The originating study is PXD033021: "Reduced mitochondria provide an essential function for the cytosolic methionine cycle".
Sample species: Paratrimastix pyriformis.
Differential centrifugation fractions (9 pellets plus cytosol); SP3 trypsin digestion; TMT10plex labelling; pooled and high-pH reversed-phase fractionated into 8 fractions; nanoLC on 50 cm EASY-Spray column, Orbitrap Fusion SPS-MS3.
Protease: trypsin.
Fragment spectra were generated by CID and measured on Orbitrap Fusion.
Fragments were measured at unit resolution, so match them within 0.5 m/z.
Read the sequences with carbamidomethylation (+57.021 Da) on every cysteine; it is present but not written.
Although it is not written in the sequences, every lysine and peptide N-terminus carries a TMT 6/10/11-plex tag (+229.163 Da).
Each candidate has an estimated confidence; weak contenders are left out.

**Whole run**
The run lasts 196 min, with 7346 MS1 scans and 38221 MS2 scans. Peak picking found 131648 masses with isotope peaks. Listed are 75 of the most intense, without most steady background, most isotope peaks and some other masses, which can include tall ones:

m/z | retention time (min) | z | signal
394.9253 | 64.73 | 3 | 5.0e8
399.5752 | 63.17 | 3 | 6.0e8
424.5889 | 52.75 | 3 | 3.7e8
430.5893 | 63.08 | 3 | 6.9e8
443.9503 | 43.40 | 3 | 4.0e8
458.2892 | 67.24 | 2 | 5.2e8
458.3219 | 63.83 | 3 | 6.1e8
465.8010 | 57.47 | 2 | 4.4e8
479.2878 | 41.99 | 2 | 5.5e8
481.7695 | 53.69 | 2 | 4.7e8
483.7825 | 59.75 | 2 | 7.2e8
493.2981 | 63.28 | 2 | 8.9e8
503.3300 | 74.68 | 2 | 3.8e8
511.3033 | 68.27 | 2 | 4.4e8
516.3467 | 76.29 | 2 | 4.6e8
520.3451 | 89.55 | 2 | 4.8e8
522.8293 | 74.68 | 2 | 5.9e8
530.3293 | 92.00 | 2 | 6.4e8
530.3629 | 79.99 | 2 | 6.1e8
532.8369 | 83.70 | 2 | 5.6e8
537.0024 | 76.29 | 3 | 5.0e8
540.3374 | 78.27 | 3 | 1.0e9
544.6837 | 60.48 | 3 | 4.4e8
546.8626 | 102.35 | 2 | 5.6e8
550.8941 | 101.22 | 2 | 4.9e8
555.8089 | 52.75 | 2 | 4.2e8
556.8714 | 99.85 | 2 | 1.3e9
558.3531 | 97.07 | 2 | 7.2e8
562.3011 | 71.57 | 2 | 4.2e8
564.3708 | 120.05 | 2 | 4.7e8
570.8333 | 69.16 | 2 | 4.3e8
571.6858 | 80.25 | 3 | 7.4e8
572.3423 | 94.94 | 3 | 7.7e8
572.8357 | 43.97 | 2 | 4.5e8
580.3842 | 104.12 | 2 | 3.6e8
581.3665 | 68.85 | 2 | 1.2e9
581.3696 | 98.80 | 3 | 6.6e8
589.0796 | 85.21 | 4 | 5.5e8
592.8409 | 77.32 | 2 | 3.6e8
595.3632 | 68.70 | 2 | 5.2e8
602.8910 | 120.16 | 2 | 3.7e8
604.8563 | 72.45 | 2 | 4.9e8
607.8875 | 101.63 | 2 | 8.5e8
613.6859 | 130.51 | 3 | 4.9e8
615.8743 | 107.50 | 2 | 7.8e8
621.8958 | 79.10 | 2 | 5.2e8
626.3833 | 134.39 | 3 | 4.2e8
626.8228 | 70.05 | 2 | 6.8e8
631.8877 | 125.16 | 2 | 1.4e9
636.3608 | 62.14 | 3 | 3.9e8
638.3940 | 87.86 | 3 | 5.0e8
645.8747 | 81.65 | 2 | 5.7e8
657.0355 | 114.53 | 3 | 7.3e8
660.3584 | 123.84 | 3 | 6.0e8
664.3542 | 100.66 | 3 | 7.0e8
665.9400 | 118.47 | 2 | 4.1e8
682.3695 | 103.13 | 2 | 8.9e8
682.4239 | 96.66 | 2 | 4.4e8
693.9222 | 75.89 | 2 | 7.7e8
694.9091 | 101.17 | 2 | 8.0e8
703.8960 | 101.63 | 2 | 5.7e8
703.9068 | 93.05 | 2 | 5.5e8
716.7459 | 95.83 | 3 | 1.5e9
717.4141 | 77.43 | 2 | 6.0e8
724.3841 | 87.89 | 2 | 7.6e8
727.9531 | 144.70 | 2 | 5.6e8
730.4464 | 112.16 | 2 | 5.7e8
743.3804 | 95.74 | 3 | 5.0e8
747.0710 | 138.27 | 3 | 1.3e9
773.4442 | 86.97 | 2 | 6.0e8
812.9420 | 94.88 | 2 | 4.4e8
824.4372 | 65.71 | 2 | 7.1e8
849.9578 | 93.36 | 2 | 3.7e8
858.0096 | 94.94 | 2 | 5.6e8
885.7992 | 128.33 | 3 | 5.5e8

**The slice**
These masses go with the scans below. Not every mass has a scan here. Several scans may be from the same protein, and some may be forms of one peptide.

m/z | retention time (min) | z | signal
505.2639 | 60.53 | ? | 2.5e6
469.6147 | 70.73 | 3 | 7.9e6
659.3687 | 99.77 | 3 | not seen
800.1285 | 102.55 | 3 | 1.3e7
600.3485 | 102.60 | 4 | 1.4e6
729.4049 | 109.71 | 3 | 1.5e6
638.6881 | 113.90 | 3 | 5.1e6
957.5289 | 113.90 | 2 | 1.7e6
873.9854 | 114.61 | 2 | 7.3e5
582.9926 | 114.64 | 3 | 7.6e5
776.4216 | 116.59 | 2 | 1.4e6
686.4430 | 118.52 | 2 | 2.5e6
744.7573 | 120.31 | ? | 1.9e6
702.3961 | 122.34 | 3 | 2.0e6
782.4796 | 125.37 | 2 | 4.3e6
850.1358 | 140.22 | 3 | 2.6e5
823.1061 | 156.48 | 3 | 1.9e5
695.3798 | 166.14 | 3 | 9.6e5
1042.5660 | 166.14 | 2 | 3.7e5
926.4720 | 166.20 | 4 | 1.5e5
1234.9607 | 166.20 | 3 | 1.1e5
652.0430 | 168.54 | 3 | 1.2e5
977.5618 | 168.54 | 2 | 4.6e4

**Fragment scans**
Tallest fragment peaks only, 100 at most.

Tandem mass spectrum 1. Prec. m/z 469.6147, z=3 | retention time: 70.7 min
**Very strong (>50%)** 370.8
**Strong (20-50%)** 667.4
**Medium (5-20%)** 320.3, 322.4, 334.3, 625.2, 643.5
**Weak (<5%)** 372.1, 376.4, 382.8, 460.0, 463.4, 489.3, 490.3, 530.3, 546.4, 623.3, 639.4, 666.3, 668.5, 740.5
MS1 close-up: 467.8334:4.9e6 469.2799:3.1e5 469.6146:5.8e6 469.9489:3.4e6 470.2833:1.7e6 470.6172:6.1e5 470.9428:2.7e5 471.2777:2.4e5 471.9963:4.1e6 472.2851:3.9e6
Possible identities: {"WGGHPPGLK": "confident, 99%"}
Peak annotations: 322.4 = y4²⁺ | 334.3 = b4²⁺ | 370.8 = y5²⁺ | 376.4 = y1 | 382.8 = b5²⁺ | 530.3 = b3 | 546.4 = y3 | 643.5 = y4 | 667.4 = b4 | 668.5 = b4 isotope | 740.5 = y5

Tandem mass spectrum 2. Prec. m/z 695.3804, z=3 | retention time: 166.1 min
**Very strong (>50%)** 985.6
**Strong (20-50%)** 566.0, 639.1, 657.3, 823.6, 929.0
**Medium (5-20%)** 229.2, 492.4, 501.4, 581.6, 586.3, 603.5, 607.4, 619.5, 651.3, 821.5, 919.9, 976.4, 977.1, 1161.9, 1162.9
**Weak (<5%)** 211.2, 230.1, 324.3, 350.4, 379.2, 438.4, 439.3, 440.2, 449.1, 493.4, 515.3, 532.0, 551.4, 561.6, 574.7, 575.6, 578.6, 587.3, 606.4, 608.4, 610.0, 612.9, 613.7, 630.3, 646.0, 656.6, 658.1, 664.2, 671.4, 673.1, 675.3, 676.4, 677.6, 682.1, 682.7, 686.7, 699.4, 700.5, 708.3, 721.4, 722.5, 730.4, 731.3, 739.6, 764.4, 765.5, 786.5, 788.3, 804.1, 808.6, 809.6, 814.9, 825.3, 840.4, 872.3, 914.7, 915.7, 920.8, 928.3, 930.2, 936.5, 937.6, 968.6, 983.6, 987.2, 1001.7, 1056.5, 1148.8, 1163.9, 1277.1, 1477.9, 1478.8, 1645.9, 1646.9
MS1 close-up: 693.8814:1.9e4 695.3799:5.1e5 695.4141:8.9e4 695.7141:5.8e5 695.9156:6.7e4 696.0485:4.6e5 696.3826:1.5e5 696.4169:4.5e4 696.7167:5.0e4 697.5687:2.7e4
Possible identities: {"LGDAISQSFGASNPAPLLP": "probable, 90%"}
Peak annotations: 229.2 = y2 | 324.3 = y3-H2O | 439.3 = y4 | 492.4 = y5-H2O | 493.4 = y5-H2O isotope | 501.4 = b8²⁺ | 515.3 = b3 | 566.0 = b9-H2O²⁺ | 574.7 = b9²⁺ | 586.3 = b4 | 587.3 = b4 isotope | 603.5 = b10²⁺ | 607.4 = y6 | 608.4 = y6 isotope | 639.1 = b11²⁺ | 699.4 = b5 | 721.4 = y7 | 722.5 = y7 isotope | 730.4 = b13-H2O²⁺ | 739.6 = b13²⁺ | 786.5 = b6 | 808.6 = y8 | 809.6 = y8 isotope | 823.6 = b15²⁺ | 914.7 = b7 | 915.7 = b7 isotope | 936.5 = y10 | 983.6 = b8-H2O | 1001.7 = b8 | 1645.9 = b15

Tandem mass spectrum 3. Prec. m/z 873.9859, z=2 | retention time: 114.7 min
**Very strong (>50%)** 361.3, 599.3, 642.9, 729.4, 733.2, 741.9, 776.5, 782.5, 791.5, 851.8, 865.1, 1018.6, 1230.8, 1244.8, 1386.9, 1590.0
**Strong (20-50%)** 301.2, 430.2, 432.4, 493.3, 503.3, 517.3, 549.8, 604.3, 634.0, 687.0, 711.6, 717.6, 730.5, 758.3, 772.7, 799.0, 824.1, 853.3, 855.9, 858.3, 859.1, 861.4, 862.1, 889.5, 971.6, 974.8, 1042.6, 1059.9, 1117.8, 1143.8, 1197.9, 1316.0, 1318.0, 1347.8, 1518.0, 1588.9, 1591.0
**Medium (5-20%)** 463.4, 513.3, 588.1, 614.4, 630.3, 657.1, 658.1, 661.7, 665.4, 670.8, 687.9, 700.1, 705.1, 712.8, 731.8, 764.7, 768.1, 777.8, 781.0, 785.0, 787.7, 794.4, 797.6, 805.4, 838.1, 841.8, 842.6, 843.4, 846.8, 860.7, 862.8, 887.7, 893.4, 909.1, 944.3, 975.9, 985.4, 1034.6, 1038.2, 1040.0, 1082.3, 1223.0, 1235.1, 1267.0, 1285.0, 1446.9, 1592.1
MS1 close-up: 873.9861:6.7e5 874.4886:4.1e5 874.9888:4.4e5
Possible identities: {"MAATTALEVISPTGR": "confident, 99%"}
Peak annotations: 361.3 = b1 | 430.2 = y4 | 432.4 = b2 | 503.3 = b3 | 517.3 = y5 | 604.3 = b4 | 630.3 = y6 | 729.4 = y7 | 730.5 = y7 isotope | 776.5 = b6 | 858.3 = y8 | 865.1 = parent-H2O²⁺ | 889.5 = b7 | 971.6 = y9 | 1018.6 = b8 | 1042.6 = y10 | 1117.8 = b9 | 1143.8 = y11 | 1230.8 = b10 | 1244.8 = y12 | 1316.0 = y13 | 1318.0 = b11 | 1386.9 = y14

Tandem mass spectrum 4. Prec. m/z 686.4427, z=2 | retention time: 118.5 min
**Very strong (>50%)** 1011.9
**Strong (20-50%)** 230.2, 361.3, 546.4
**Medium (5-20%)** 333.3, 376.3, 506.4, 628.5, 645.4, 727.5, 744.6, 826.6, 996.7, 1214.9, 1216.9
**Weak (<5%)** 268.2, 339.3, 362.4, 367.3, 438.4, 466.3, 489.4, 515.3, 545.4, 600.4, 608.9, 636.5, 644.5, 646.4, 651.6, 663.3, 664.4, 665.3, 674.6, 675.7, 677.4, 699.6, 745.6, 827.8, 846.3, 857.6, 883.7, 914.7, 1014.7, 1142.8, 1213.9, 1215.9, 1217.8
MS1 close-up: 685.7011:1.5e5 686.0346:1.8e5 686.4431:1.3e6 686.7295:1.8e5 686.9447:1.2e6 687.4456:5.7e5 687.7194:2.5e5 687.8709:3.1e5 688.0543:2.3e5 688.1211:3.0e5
Possible identities: {"MPGLVVGLK": "confident, 99%"}
Peak annotations: 333.3 = a1 | 361.3 = b1 | 362.4 = b1 isotope | 376.3 = y1 | 489.4 = y2 | 506.4 = y8²⁺ | 515.3 = b3 | 546.4 = y3 | 628.5 = b4 | 645.4 = y4 | 646.4 = y4 isotope | 677.4 = parent-H2O²⁺ | 699.6 = a5 | 727.5 = b5 | 744.6 = y5 | 745.6 = y5 isotope | 826.6 = b6 | 857.6 = y6 | 883.7 = b7 | 914.7 = y7 | 996.7 = b8 | 1011.9 = y8

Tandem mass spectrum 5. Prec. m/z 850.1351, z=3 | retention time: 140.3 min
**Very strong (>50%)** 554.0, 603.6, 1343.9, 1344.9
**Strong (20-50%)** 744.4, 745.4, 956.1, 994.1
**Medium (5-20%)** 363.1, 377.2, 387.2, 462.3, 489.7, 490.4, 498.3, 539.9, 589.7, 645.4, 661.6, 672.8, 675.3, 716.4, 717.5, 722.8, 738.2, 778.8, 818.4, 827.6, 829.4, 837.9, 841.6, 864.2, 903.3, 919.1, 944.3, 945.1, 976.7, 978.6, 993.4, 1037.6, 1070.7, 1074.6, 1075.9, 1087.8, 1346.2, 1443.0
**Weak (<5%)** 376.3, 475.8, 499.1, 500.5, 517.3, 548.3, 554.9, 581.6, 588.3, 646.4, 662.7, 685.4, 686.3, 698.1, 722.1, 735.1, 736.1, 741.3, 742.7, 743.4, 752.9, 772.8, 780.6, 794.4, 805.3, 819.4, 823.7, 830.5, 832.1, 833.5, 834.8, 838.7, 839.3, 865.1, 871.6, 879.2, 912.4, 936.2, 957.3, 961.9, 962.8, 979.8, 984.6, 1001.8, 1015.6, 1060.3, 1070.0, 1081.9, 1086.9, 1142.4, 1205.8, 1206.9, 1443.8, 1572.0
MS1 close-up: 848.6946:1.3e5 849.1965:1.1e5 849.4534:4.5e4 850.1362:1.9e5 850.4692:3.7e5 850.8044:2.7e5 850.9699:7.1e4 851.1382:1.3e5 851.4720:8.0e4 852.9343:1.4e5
Possible identities: {"GVMAGVPHQVPGDLANDILFLR": "confident, 99%"}
Peak annotations: 489.7 = b8²⁺ | 517.3 = b3 | 548.3 = y4 | 554.0 = b9²⁺ | 588.3 = b4 | 603.6 = b10²⁺ | 645.4 = b5 | 646.4 = b5 isotope | 661.6 = y5 | 672.8 = y12²⁺ | 738.2 = b13²⁺ | 744.4 = b6 | 745.4 = b6 isotope | 841.6 = b7 | 903.3 = y16²⁺ | 978.6 = b8 | 979.8 = b8 isotope | 1074.6 = y9 | 1205.8 = b10 | 1206.9 = b10 isotope | 1343.9 = y12

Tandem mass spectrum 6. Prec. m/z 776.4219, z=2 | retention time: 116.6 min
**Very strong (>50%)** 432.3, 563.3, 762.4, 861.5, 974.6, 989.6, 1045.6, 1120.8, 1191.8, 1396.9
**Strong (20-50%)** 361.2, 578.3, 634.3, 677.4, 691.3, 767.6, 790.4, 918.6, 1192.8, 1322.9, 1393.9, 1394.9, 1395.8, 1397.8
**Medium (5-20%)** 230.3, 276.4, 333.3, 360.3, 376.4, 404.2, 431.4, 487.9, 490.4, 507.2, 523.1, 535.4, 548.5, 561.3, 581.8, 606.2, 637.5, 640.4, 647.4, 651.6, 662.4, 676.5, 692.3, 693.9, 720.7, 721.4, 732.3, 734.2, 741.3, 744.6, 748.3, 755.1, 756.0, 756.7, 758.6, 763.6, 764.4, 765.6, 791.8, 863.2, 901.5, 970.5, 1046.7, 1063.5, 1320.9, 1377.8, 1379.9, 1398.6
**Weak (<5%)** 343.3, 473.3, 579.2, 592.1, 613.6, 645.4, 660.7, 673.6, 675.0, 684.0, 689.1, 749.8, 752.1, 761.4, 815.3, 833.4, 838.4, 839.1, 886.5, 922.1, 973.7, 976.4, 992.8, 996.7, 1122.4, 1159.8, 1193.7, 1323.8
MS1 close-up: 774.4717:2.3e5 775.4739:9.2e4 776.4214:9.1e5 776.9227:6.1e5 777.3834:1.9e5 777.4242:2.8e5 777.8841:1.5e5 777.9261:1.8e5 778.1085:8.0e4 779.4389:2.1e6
Possible identities: {"MAMAQVLAFQGR": "confident, 99%"}
Peak annotations: 333.3 = a1 | 360.3 = y3 | 361.2 = b1 | 404.2 = a2 | 432.3 = b2 | 490.4 = y4-NH3 | 507.2 = y4 | 535.4 = a3 | 563.3 = b3 | 578.3 = y5 | 579.2 = y5 isotope | 634.3 = b4 | 691.3 = y6 | 692.3 = y6 isotope | 744.6 = b5-H2O | 762.4 = b5 | 767.6 = parent-H2O²⁺ | 790.4 = y7 | 861.5 = b6 | 901.5 = y8-NH3 | 918.6 = y8 | 974.6 = b7 | 989.6 = y9 | 1045.6 = b8 | 1046.7 = b8 isotope | 1120.8 = y10 | 1191.8 = y11 | 1320.9 = b10 | 1377.8 = b11

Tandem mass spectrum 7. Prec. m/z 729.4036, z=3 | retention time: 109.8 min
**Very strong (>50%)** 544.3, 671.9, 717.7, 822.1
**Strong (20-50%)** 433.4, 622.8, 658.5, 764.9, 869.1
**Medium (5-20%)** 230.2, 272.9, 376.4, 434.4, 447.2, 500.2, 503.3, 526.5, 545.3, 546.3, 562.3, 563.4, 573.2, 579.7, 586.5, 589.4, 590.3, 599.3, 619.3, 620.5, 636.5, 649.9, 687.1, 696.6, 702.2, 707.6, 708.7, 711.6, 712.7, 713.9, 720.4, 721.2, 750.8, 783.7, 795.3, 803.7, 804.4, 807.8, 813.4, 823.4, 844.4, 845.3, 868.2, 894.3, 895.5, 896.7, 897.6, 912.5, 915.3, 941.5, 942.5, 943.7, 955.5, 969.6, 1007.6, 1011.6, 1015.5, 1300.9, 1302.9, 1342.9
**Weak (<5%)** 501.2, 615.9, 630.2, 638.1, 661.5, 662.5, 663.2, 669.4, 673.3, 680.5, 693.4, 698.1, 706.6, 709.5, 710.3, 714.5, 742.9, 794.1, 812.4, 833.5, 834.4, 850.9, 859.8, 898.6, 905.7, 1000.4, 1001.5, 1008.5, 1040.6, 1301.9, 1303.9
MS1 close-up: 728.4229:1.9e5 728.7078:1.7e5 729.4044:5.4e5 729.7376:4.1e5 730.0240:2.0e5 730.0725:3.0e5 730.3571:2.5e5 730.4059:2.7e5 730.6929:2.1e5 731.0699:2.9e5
Possible identities: {"RTEPVWCLAWNPAK": "confident, 99%"}
Peak annotations: 376.4 = y1 | 447.2 = y2 | 544.3 = y3 | 545.3 = y3 isotope | 579.7 = b7²⁺ | 599.3 = b3-NH3 | 636.5 = b8²⁺ | 658.5 = y4 | 671.9 = b9²⁺ | 764.9 = b10²⁺ | 822.1 = b11²⁺ | 844.4 = y5 | 845.3 = y5 isotope | 1342.9 = b9

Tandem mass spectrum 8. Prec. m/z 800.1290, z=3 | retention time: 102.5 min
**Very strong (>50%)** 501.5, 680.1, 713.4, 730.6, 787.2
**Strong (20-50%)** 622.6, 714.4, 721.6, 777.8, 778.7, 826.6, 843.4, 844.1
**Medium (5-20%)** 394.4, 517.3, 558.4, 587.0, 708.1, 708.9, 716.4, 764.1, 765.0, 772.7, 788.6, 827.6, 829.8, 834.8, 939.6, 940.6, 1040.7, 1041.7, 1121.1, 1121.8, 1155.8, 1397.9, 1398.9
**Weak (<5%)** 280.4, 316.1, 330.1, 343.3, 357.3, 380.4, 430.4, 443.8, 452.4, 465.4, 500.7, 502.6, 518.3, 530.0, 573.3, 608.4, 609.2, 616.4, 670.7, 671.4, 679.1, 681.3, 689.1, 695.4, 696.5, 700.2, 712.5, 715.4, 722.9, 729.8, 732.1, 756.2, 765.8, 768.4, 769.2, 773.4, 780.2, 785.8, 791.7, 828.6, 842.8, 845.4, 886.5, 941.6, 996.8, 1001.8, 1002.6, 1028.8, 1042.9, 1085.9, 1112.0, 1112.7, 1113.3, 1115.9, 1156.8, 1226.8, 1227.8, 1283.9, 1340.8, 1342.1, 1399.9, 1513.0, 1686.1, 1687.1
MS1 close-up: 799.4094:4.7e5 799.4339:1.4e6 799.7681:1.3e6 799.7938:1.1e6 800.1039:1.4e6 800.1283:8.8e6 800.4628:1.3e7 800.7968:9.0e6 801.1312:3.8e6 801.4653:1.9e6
Possible identities: {"KAEVDGGGADTLIPVGTIAR": "confident, 99%"}
Peak annotations: 357.3 = y7²⁺ | 394.4 = b3²⁺ | 443.8 = b4²⁺ | 501.5 = b5²⁺ | 517.3 = y5 | 518.3 = y5 isotope | 530.0 = b6²⁺ | 558.4 = b7²⁺ | 587.0 = b8²⁺ | 616.4 = y6 | 622.6 = b9²⁺ | 680.1 = b10²⁺ | 695.4 = y7-H2O | 696.5 = y7-NH3 | 713.4 = y7 | 714.4 = y7 isotope | 721.6 = b11-H2O²⁺ | 730.6 = b11²⁺ | 777.8 = b12-H2O²⁺ | 787.2 = b12²⁺ | 826.6 = y8 | 827.6 = y8 isotope | 843.4 = b13²⁺ | 886.5 = b4 | 939.6 = y9 | 1001.8 = b5 | 1002.6 = b5 isotope | 1040.7 = y10 | 1041.7 = y10 isotope | 1112.7 = b19²⁺ | 1155.8 = y11 | 1156.8 = y11 isotope | 1397.9 = y15 | 1686.1 = b13 | 1687.1 = b13 isotope

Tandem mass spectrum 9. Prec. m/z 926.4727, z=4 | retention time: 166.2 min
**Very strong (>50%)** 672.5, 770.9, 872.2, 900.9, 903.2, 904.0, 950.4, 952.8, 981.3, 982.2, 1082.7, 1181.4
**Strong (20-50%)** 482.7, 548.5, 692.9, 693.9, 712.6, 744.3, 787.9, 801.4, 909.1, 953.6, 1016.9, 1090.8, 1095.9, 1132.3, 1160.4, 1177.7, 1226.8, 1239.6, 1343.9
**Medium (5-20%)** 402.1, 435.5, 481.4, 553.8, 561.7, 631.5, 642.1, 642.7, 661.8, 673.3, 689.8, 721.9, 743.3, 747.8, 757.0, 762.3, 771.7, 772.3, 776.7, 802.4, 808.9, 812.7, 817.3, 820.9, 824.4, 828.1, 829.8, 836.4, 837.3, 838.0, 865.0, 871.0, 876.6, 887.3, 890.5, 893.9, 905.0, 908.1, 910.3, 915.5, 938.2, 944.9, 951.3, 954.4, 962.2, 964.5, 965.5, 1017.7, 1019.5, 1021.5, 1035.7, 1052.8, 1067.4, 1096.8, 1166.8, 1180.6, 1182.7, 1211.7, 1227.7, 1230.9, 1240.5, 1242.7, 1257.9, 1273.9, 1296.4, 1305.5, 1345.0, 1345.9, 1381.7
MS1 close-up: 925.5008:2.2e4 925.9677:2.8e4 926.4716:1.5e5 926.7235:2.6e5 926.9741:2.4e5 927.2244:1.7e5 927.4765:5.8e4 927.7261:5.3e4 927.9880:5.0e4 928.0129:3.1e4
Against scan 5, this peptide measures about 1154.48 Da heavier. Recurring here: that scan's y4, y12 and y16²⁺. Shifted by that mass, divided by the ion's charge: that scan's b8²⁺ to 1067.4 (b19²⁺ here).
Possible identities: {"DQSAIGYMMGTGVMAGVPHQVPGDLANDILFLR": "confident, 99%"}
Peak annotations: 435.5 = y3 | 481.4 = y8²⁺ | 548.5 = y4 | 631.5 = b4 | 776.7 = y6 | 801.4 = b6 | 802.4 = b6 isotope | 872.2 = b15²⁺ | 890.5 = y7 | 900.9 = b16²⁺ | 903.2 = y16²⁺ | 950.4 = b17²⁺ | 952.8 = y17²⁺ | 964.5 = b7 | 965.5 = b7 isotope | 981.3 = y18²⁺ | 1016.9 = y19²⁺ | 1067.4 = b19²⁺ | 1160.4 = y22²⁺ | 1226.8 = b9 | 1227.7 = b9 isotope | 1239.6 = y24²⁺ | 1257.9 = b23²⁺ | 1343.9 = y12 | 1345.0 = y12 isotope

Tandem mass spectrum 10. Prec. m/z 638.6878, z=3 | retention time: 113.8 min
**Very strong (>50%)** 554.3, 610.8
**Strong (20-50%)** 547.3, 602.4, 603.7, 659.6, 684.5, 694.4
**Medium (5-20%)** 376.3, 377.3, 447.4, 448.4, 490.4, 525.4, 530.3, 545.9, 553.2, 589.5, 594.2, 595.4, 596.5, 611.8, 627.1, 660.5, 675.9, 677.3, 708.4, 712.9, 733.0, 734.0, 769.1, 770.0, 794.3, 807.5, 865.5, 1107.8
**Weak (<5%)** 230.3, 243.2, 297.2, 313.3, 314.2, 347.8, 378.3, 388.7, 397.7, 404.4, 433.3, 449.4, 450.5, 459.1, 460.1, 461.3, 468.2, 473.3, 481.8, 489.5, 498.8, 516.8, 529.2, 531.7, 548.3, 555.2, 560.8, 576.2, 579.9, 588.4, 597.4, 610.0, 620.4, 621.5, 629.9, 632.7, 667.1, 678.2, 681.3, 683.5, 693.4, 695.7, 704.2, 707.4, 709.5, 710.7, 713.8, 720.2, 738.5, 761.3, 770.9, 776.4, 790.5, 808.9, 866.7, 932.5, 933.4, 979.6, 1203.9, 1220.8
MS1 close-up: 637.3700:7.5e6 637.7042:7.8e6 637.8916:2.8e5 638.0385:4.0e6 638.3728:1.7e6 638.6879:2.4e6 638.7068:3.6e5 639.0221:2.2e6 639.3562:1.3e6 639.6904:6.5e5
Possible identities: {"YSNSIANQLFGNK": "confident, 99%"}
Peak annotations: 347.8 = y4²⁺ | 376.3 = y1 | 377.3 = y1 isotope | 404.4 = y5²⁺ | 433.3 = b6²⁺ | 468.2 = y6²⁺ | 473.3 = y2-NH3 | 490.4 = y2 or b7²⁺ | 525.4 = y7²⁺ | 529.2 = y3-H2O | 530.3 = y3-NH3 | 547.3 = y3 | 548.3 = y3 isotope | 554.3 = b8²⁺ | 560.8 = y8²⁺ | 594.2 = b3 | 610.8 = b9²⁺ | 677.3 = y4-NH3 | 678.2 = y4-NH3 isotope | 684.5 = b10²⁺ | 694.4 = y4 | 712.9 = b11²⁺ | 790.5 = y5-NH3 | 794.3 = b5 | 807.5 = y5 | 865.5 = b6 | 866.7 = b6 isotope | 979.6 = b7

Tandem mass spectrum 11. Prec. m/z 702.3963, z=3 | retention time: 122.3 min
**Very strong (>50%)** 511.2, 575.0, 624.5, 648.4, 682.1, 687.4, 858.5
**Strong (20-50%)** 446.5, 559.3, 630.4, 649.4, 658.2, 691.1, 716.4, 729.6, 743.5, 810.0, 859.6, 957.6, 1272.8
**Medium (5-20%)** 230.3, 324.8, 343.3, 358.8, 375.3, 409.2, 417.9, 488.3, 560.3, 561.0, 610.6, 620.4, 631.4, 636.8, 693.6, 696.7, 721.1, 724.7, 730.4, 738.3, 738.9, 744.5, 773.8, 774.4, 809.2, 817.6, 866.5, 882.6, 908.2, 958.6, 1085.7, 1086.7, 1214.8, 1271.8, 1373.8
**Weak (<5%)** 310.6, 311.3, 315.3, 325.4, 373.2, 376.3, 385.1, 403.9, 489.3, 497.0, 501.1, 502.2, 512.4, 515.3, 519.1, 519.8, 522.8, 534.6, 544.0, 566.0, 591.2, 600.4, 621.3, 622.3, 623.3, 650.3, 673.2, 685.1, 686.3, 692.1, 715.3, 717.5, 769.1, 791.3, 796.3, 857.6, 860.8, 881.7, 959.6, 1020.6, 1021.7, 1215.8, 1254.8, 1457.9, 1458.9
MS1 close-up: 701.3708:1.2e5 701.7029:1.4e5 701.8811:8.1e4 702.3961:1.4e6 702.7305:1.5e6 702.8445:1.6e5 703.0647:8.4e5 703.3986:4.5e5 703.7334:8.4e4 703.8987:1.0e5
Possible identities: {"LPAHWGEQVDLAALTVR": "confident, 99%"}
Peak annotations: 315.3 = a1 | 324.8 = b4²⁺ | 343.3 = b1 | 375.3 = y3 | 417.9 = b5²⁺ | 446.5 = b6²⁺ | 488.3 = y4 | 489.3 = y4 isotope | 511.2 = b3 or b7²⁺ | 559.3 = y5 | 560.3 = y5 isotope | 575.0 = b8²⁺ | 620.4 = a4 | 624.5 = b9²⁺ | 630.4 = y6 | 631.4 = y6 isotope | 636.8 = y12²⁺ | 648.4 = b4 | 649.4 = b4 isotope | 682.1 = b10²⁺ | 729.6 = y13²⁺ or b11-H2O²⁺ | 738.3 = b11²⁺ | 743.5 = y7 | 744.5 = y7 isotope | 773.8 = b12²⁺ | 858.5 = y8 | 859.6 = y8 isotope | 1020.6 = b7 | 1085.7 = y10 | 1214.8 = y11 | 1215.8 = y11 isotope | 1271.8 = y12

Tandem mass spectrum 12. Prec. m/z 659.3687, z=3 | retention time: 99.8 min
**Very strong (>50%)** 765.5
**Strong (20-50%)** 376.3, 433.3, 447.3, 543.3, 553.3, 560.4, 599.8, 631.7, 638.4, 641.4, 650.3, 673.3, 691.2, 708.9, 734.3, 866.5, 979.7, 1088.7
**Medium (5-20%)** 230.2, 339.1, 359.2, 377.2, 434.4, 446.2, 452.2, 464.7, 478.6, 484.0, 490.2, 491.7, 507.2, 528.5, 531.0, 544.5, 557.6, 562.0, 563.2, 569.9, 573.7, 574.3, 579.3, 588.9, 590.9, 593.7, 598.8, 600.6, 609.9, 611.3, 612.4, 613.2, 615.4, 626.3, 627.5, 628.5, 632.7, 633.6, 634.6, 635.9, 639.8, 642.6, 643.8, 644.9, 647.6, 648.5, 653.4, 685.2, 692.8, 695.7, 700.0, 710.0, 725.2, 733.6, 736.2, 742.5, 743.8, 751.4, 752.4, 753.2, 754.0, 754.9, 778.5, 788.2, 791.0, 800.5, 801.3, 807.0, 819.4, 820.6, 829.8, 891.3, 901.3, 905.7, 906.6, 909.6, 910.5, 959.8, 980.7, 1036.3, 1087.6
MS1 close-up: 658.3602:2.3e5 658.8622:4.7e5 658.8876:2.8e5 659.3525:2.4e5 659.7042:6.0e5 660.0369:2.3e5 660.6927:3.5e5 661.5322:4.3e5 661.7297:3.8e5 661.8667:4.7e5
Possible identities: {"YTIPDHELM(ox)ALAK": "confident, 99%"}
Peak annotations: 376.3 = y1 | 446.2 = y6²⁺ | 447.3 = y2 | 543.3 = b7²⁺ | 560.4 = y3 | 579.3 = y8²⁺ or a3 | 599.8 = b8²⁺ | 673.3 = b9²⁺ | 700.0 = b10-H2O²⁺ | 708.9 = b10²⁺ | 765.5 = b11²⁺ | 778.5 = y5 | 801.3 = b5-H2O or b12²⁺ | 819.4 = b5 | 820.6 = b5 isotope

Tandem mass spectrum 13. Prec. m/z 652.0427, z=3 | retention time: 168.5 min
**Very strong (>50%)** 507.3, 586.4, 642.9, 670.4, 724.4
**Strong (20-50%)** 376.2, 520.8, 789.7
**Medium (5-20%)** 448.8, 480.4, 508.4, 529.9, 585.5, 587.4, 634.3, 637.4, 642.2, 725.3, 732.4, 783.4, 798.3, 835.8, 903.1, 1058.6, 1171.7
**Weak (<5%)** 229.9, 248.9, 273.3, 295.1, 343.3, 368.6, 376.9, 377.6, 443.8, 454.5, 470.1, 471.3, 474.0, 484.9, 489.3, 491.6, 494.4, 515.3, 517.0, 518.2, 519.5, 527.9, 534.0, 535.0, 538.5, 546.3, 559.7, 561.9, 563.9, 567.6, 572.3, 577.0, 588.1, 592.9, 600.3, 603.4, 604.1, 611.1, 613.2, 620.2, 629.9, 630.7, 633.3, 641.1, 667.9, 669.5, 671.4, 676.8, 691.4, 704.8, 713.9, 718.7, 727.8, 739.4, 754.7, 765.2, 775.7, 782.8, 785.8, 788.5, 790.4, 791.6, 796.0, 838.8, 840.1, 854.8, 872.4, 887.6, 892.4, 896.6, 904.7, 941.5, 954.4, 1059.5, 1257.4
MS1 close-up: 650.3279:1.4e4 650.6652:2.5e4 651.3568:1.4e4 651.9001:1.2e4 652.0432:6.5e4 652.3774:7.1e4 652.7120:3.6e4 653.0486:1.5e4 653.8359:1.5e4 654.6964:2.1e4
Possible identities: {"EWVLDSVILYMK": "confident, 99%"}
Peak annotations: 376.2 = y1 | 448.8 = y5²⁺ | 480.4 = b6²⁺ | 507.3 = y2 | 508.4 = y2 isotope | 520.8 = b7-H2O²⁺ | 529.9 = b7²⁺ | 586.4 = b8²⁺ | 634.3 = b9-H2O²⁺ or b9-NH3²⁺ | 642.9 = b9²⁺ | 670.4 = y3 | 671.4 = y3 isotope | 724.4 = b10²⁺ | 739.4 = b4-H2O | 783.4 = y4 | 789.7 = y11-H2O²⁺ or b11²⁺ | 872.4 = b5 | 896.6 = y5 | 941.5 = b6-H2O | 1058.6 = b7 | 1059.5 = b7 isotope | 1171.7 = b8

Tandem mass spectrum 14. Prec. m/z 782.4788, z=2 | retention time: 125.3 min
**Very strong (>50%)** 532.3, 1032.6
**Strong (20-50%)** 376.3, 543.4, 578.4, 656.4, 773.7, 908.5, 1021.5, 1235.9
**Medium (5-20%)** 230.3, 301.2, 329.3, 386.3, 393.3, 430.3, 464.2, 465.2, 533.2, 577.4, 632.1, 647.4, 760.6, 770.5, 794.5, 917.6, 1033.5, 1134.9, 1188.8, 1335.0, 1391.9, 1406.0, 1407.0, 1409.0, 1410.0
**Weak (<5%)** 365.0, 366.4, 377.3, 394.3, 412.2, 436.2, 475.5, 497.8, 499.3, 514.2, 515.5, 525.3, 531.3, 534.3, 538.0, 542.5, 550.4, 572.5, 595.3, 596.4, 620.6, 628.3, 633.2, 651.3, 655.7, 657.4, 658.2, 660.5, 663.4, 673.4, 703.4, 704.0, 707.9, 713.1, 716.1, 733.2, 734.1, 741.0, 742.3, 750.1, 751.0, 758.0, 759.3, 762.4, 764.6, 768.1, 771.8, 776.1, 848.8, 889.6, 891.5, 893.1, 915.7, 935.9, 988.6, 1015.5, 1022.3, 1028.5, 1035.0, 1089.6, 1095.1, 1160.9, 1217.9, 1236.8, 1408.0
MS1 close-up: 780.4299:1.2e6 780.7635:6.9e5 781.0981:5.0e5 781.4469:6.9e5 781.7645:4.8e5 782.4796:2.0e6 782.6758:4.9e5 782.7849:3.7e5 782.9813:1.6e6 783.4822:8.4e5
Possible identities: {"VTLLNFDGVK": "confident, 99%"}
Peak annotations: 301.2 = a1 | 329.3 = b1 | 376.3 = y1 | 377.3 = y1 isotope | 430.3 = b2 | 475.5 = y2 | 525.3 = b3-H2O | 532.3 = y3 | 533.2 = y3 isotope | 543.4 = b3 | 647.4 = y4 | 656.4 = b4 | 657.4 = b4 isotope | 770.5 = b5 | 773.7 = parent-H2O²⁺ | 794.5 = y5 | 891.5 = y6-NH3 | 908.5 = y6 | 917.6 = b6 | 1015.5 = b7-NH3 | 1021.5 = y7 | 1022.3 = y7 isotope | 1032.6 = b7 | 1033.5 = b7 isotope | 1089.6 = b8 | 1134.9 = y8 | 1188.8 = b9 | 1235.9 = y9 | 1236.8 = y9 isotope

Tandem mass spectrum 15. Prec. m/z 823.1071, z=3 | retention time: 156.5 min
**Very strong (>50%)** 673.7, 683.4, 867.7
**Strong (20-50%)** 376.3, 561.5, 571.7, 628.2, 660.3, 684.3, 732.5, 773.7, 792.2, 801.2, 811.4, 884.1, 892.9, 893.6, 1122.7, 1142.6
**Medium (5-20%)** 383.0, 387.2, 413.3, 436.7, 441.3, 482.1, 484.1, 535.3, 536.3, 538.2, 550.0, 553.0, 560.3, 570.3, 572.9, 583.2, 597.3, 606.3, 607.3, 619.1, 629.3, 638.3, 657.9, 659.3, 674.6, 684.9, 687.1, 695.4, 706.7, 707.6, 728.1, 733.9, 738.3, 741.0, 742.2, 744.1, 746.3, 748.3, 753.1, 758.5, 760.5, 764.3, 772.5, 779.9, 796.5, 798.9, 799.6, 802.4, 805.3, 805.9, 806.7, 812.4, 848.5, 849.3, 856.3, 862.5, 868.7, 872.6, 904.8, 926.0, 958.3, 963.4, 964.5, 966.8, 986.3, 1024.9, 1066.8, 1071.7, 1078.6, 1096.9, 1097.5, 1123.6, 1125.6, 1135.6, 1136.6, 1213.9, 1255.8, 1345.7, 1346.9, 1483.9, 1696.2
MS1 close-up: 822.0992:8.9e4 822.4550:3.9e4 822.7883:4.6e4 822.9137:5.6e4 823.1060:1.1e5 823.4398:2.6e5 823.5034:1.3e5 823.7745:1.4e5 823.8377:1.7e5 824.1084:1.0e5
Possible identities: {"GPWIPSPGTPLGDPFLAQMTR": "confident, 99%"}
Peak annotations: 535.3 = y4 | 570.3 = b3 | 606.3 = y5 | 657.9 = b11-H2O²⁺ | 673.7 = y12²⁺ | 683.4 = b4 | 684.3 = b4 isotope | 695.4 = b12²⁺ | 801.2 = y15²⁺ | 848.5 = y7-H2O | 849.3 = y7-H2O isotope | 867.7 = b6 | 868.7 = b6 isotope | 884.1 = y17-H2O²⁺ | 892.9 = y17²⁺ | 958.3 = b17-H2O²⁺ | 963.4 = y8 | 964.5 = b7 | 1078.6 = y9 | 1096.9 = b19²⁺ | 1122.7 = b9 | 1123.6 = b9 isotope | 1135.6 = y10 | 1136.6 = y10 isotope | 1345.7 = y12

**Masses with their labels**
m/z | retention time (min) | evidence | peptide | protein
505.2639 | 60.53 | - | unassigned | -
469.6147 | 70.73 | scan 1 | WGGHPPGLK | Hydrogenase maturase HydE (M4QSW6)
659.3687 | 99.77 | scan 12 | YTIPDHELM(ox)ALAK | Hydrogenase maturase HydE (M4QSW6)
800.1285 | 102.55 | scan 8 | KAEVDGGGADTLIPVGTIAR | Hydrogenase maturase HydE (M4QSW6)
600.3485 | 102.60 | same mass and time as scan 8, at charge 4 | KAEVDGGGADTLIPVGTIAR | Hydrogenase maturase HydE (M4QSW6)
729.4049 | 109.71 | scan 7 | RTEPVWCLAWNPAK | Intraflagellar transport protein 122 homolog (A0ABQ8UJX9)
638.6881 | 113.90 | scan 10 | YSNSIANQLFGNK | Hydrogenase maturase HydE (M4QSW6)
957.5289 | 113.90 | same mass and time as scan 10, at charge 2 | YSNSIANQLFGNK | Hydrogenase maturase HydE (M4QSW6)
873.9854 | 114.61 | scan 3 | MAATTALEVISPTGR | Hydrogenase maturase HydE (M4QSW6)
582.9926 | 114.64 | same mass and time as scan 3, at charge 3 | MAATTALEVISPTGR | Hydrogenase maturase HydE (M4QSW6)
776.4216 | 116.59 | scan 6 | MAMAQVLAFQGR | Intraflagellar transport protein 122 homolog (A0ABQ8UJX9)
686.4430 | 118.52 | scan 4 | MPGLVVGLK | Intraflagellar transport protein 122 homolog (A0ABQ8UJX9)
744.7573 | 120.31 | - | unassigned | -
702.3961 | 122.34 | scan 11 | LPAHWGEQVDLAALTVR | Intraflagellar transport protein 122 homolog (A0ABQ8UJX9)
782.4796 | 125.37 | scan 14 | VTLLNFDGVK | Intraflagellar transport protein 122 homolog (A0ABQ8UJX9)
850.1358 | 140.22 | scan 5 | GVMAGVPHQVPGDLANDILFLR | Hydrogenase maturase HydE (M4QSW6)
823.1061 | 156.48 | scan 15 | GPWIPSPGTPLGDPFLAQMTR | Hydrogenase maturase HydE (M4QSW6)
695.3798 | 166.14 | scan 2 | LGDAISQSFGASNPAPLLP | Intraflagellar transport protein 122 homolog (A0ABQ8UJX9)
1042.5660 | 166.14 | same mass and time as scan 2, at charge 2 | LGDAISQSFGASNPAPLLP | Intraflagellar transport protein 122 homolog (A0ABQ8UJX9)
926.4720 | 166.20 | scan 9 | DQSAIGYMMGTGVMAGVPHQVPGDLANDILFLR | Hydrogenase maturase HydE (M4QSW6)
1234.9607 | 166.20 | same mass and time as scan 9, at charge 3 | DQSAIGYMMGTGVMAGVPHQVPGDLANDILFLR | Hydrogenase maturase HydE (M4QSW6)
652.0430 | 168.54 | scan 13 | EWVLDSVILYMK | Intraflagellar transport protein 122 homolog (A0ABQ8UJX9)
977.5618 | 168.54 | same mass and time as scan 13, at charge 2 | EWVLDSVILYMK | Intraflagellar transport protein 122 homolog (A0ABQ8UJX9)

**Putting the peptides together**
- Scans 1, 3, 5, 8, 9, 10, 12 and 15: 8 peptides of Hydrogenase maturase HydE (PAPYR_4383, M4QSW6). These scans cover residues 95-107, 139-151, 248-280, 290-310, 353-367, 397-416 and 443-451 of its 458 residues.
- Scans 2, 4, 6, 7, 11, 13 and 14: 7 peptides of Intraflagellar transport protein 122 homolog (PAPYR_6413, A0ABQ8UJX9). These scans cover residues 179-192, 498-507, 510-521, 710-718, 814-825, 1192-1208 and 1477-1495 of its 1495 residues.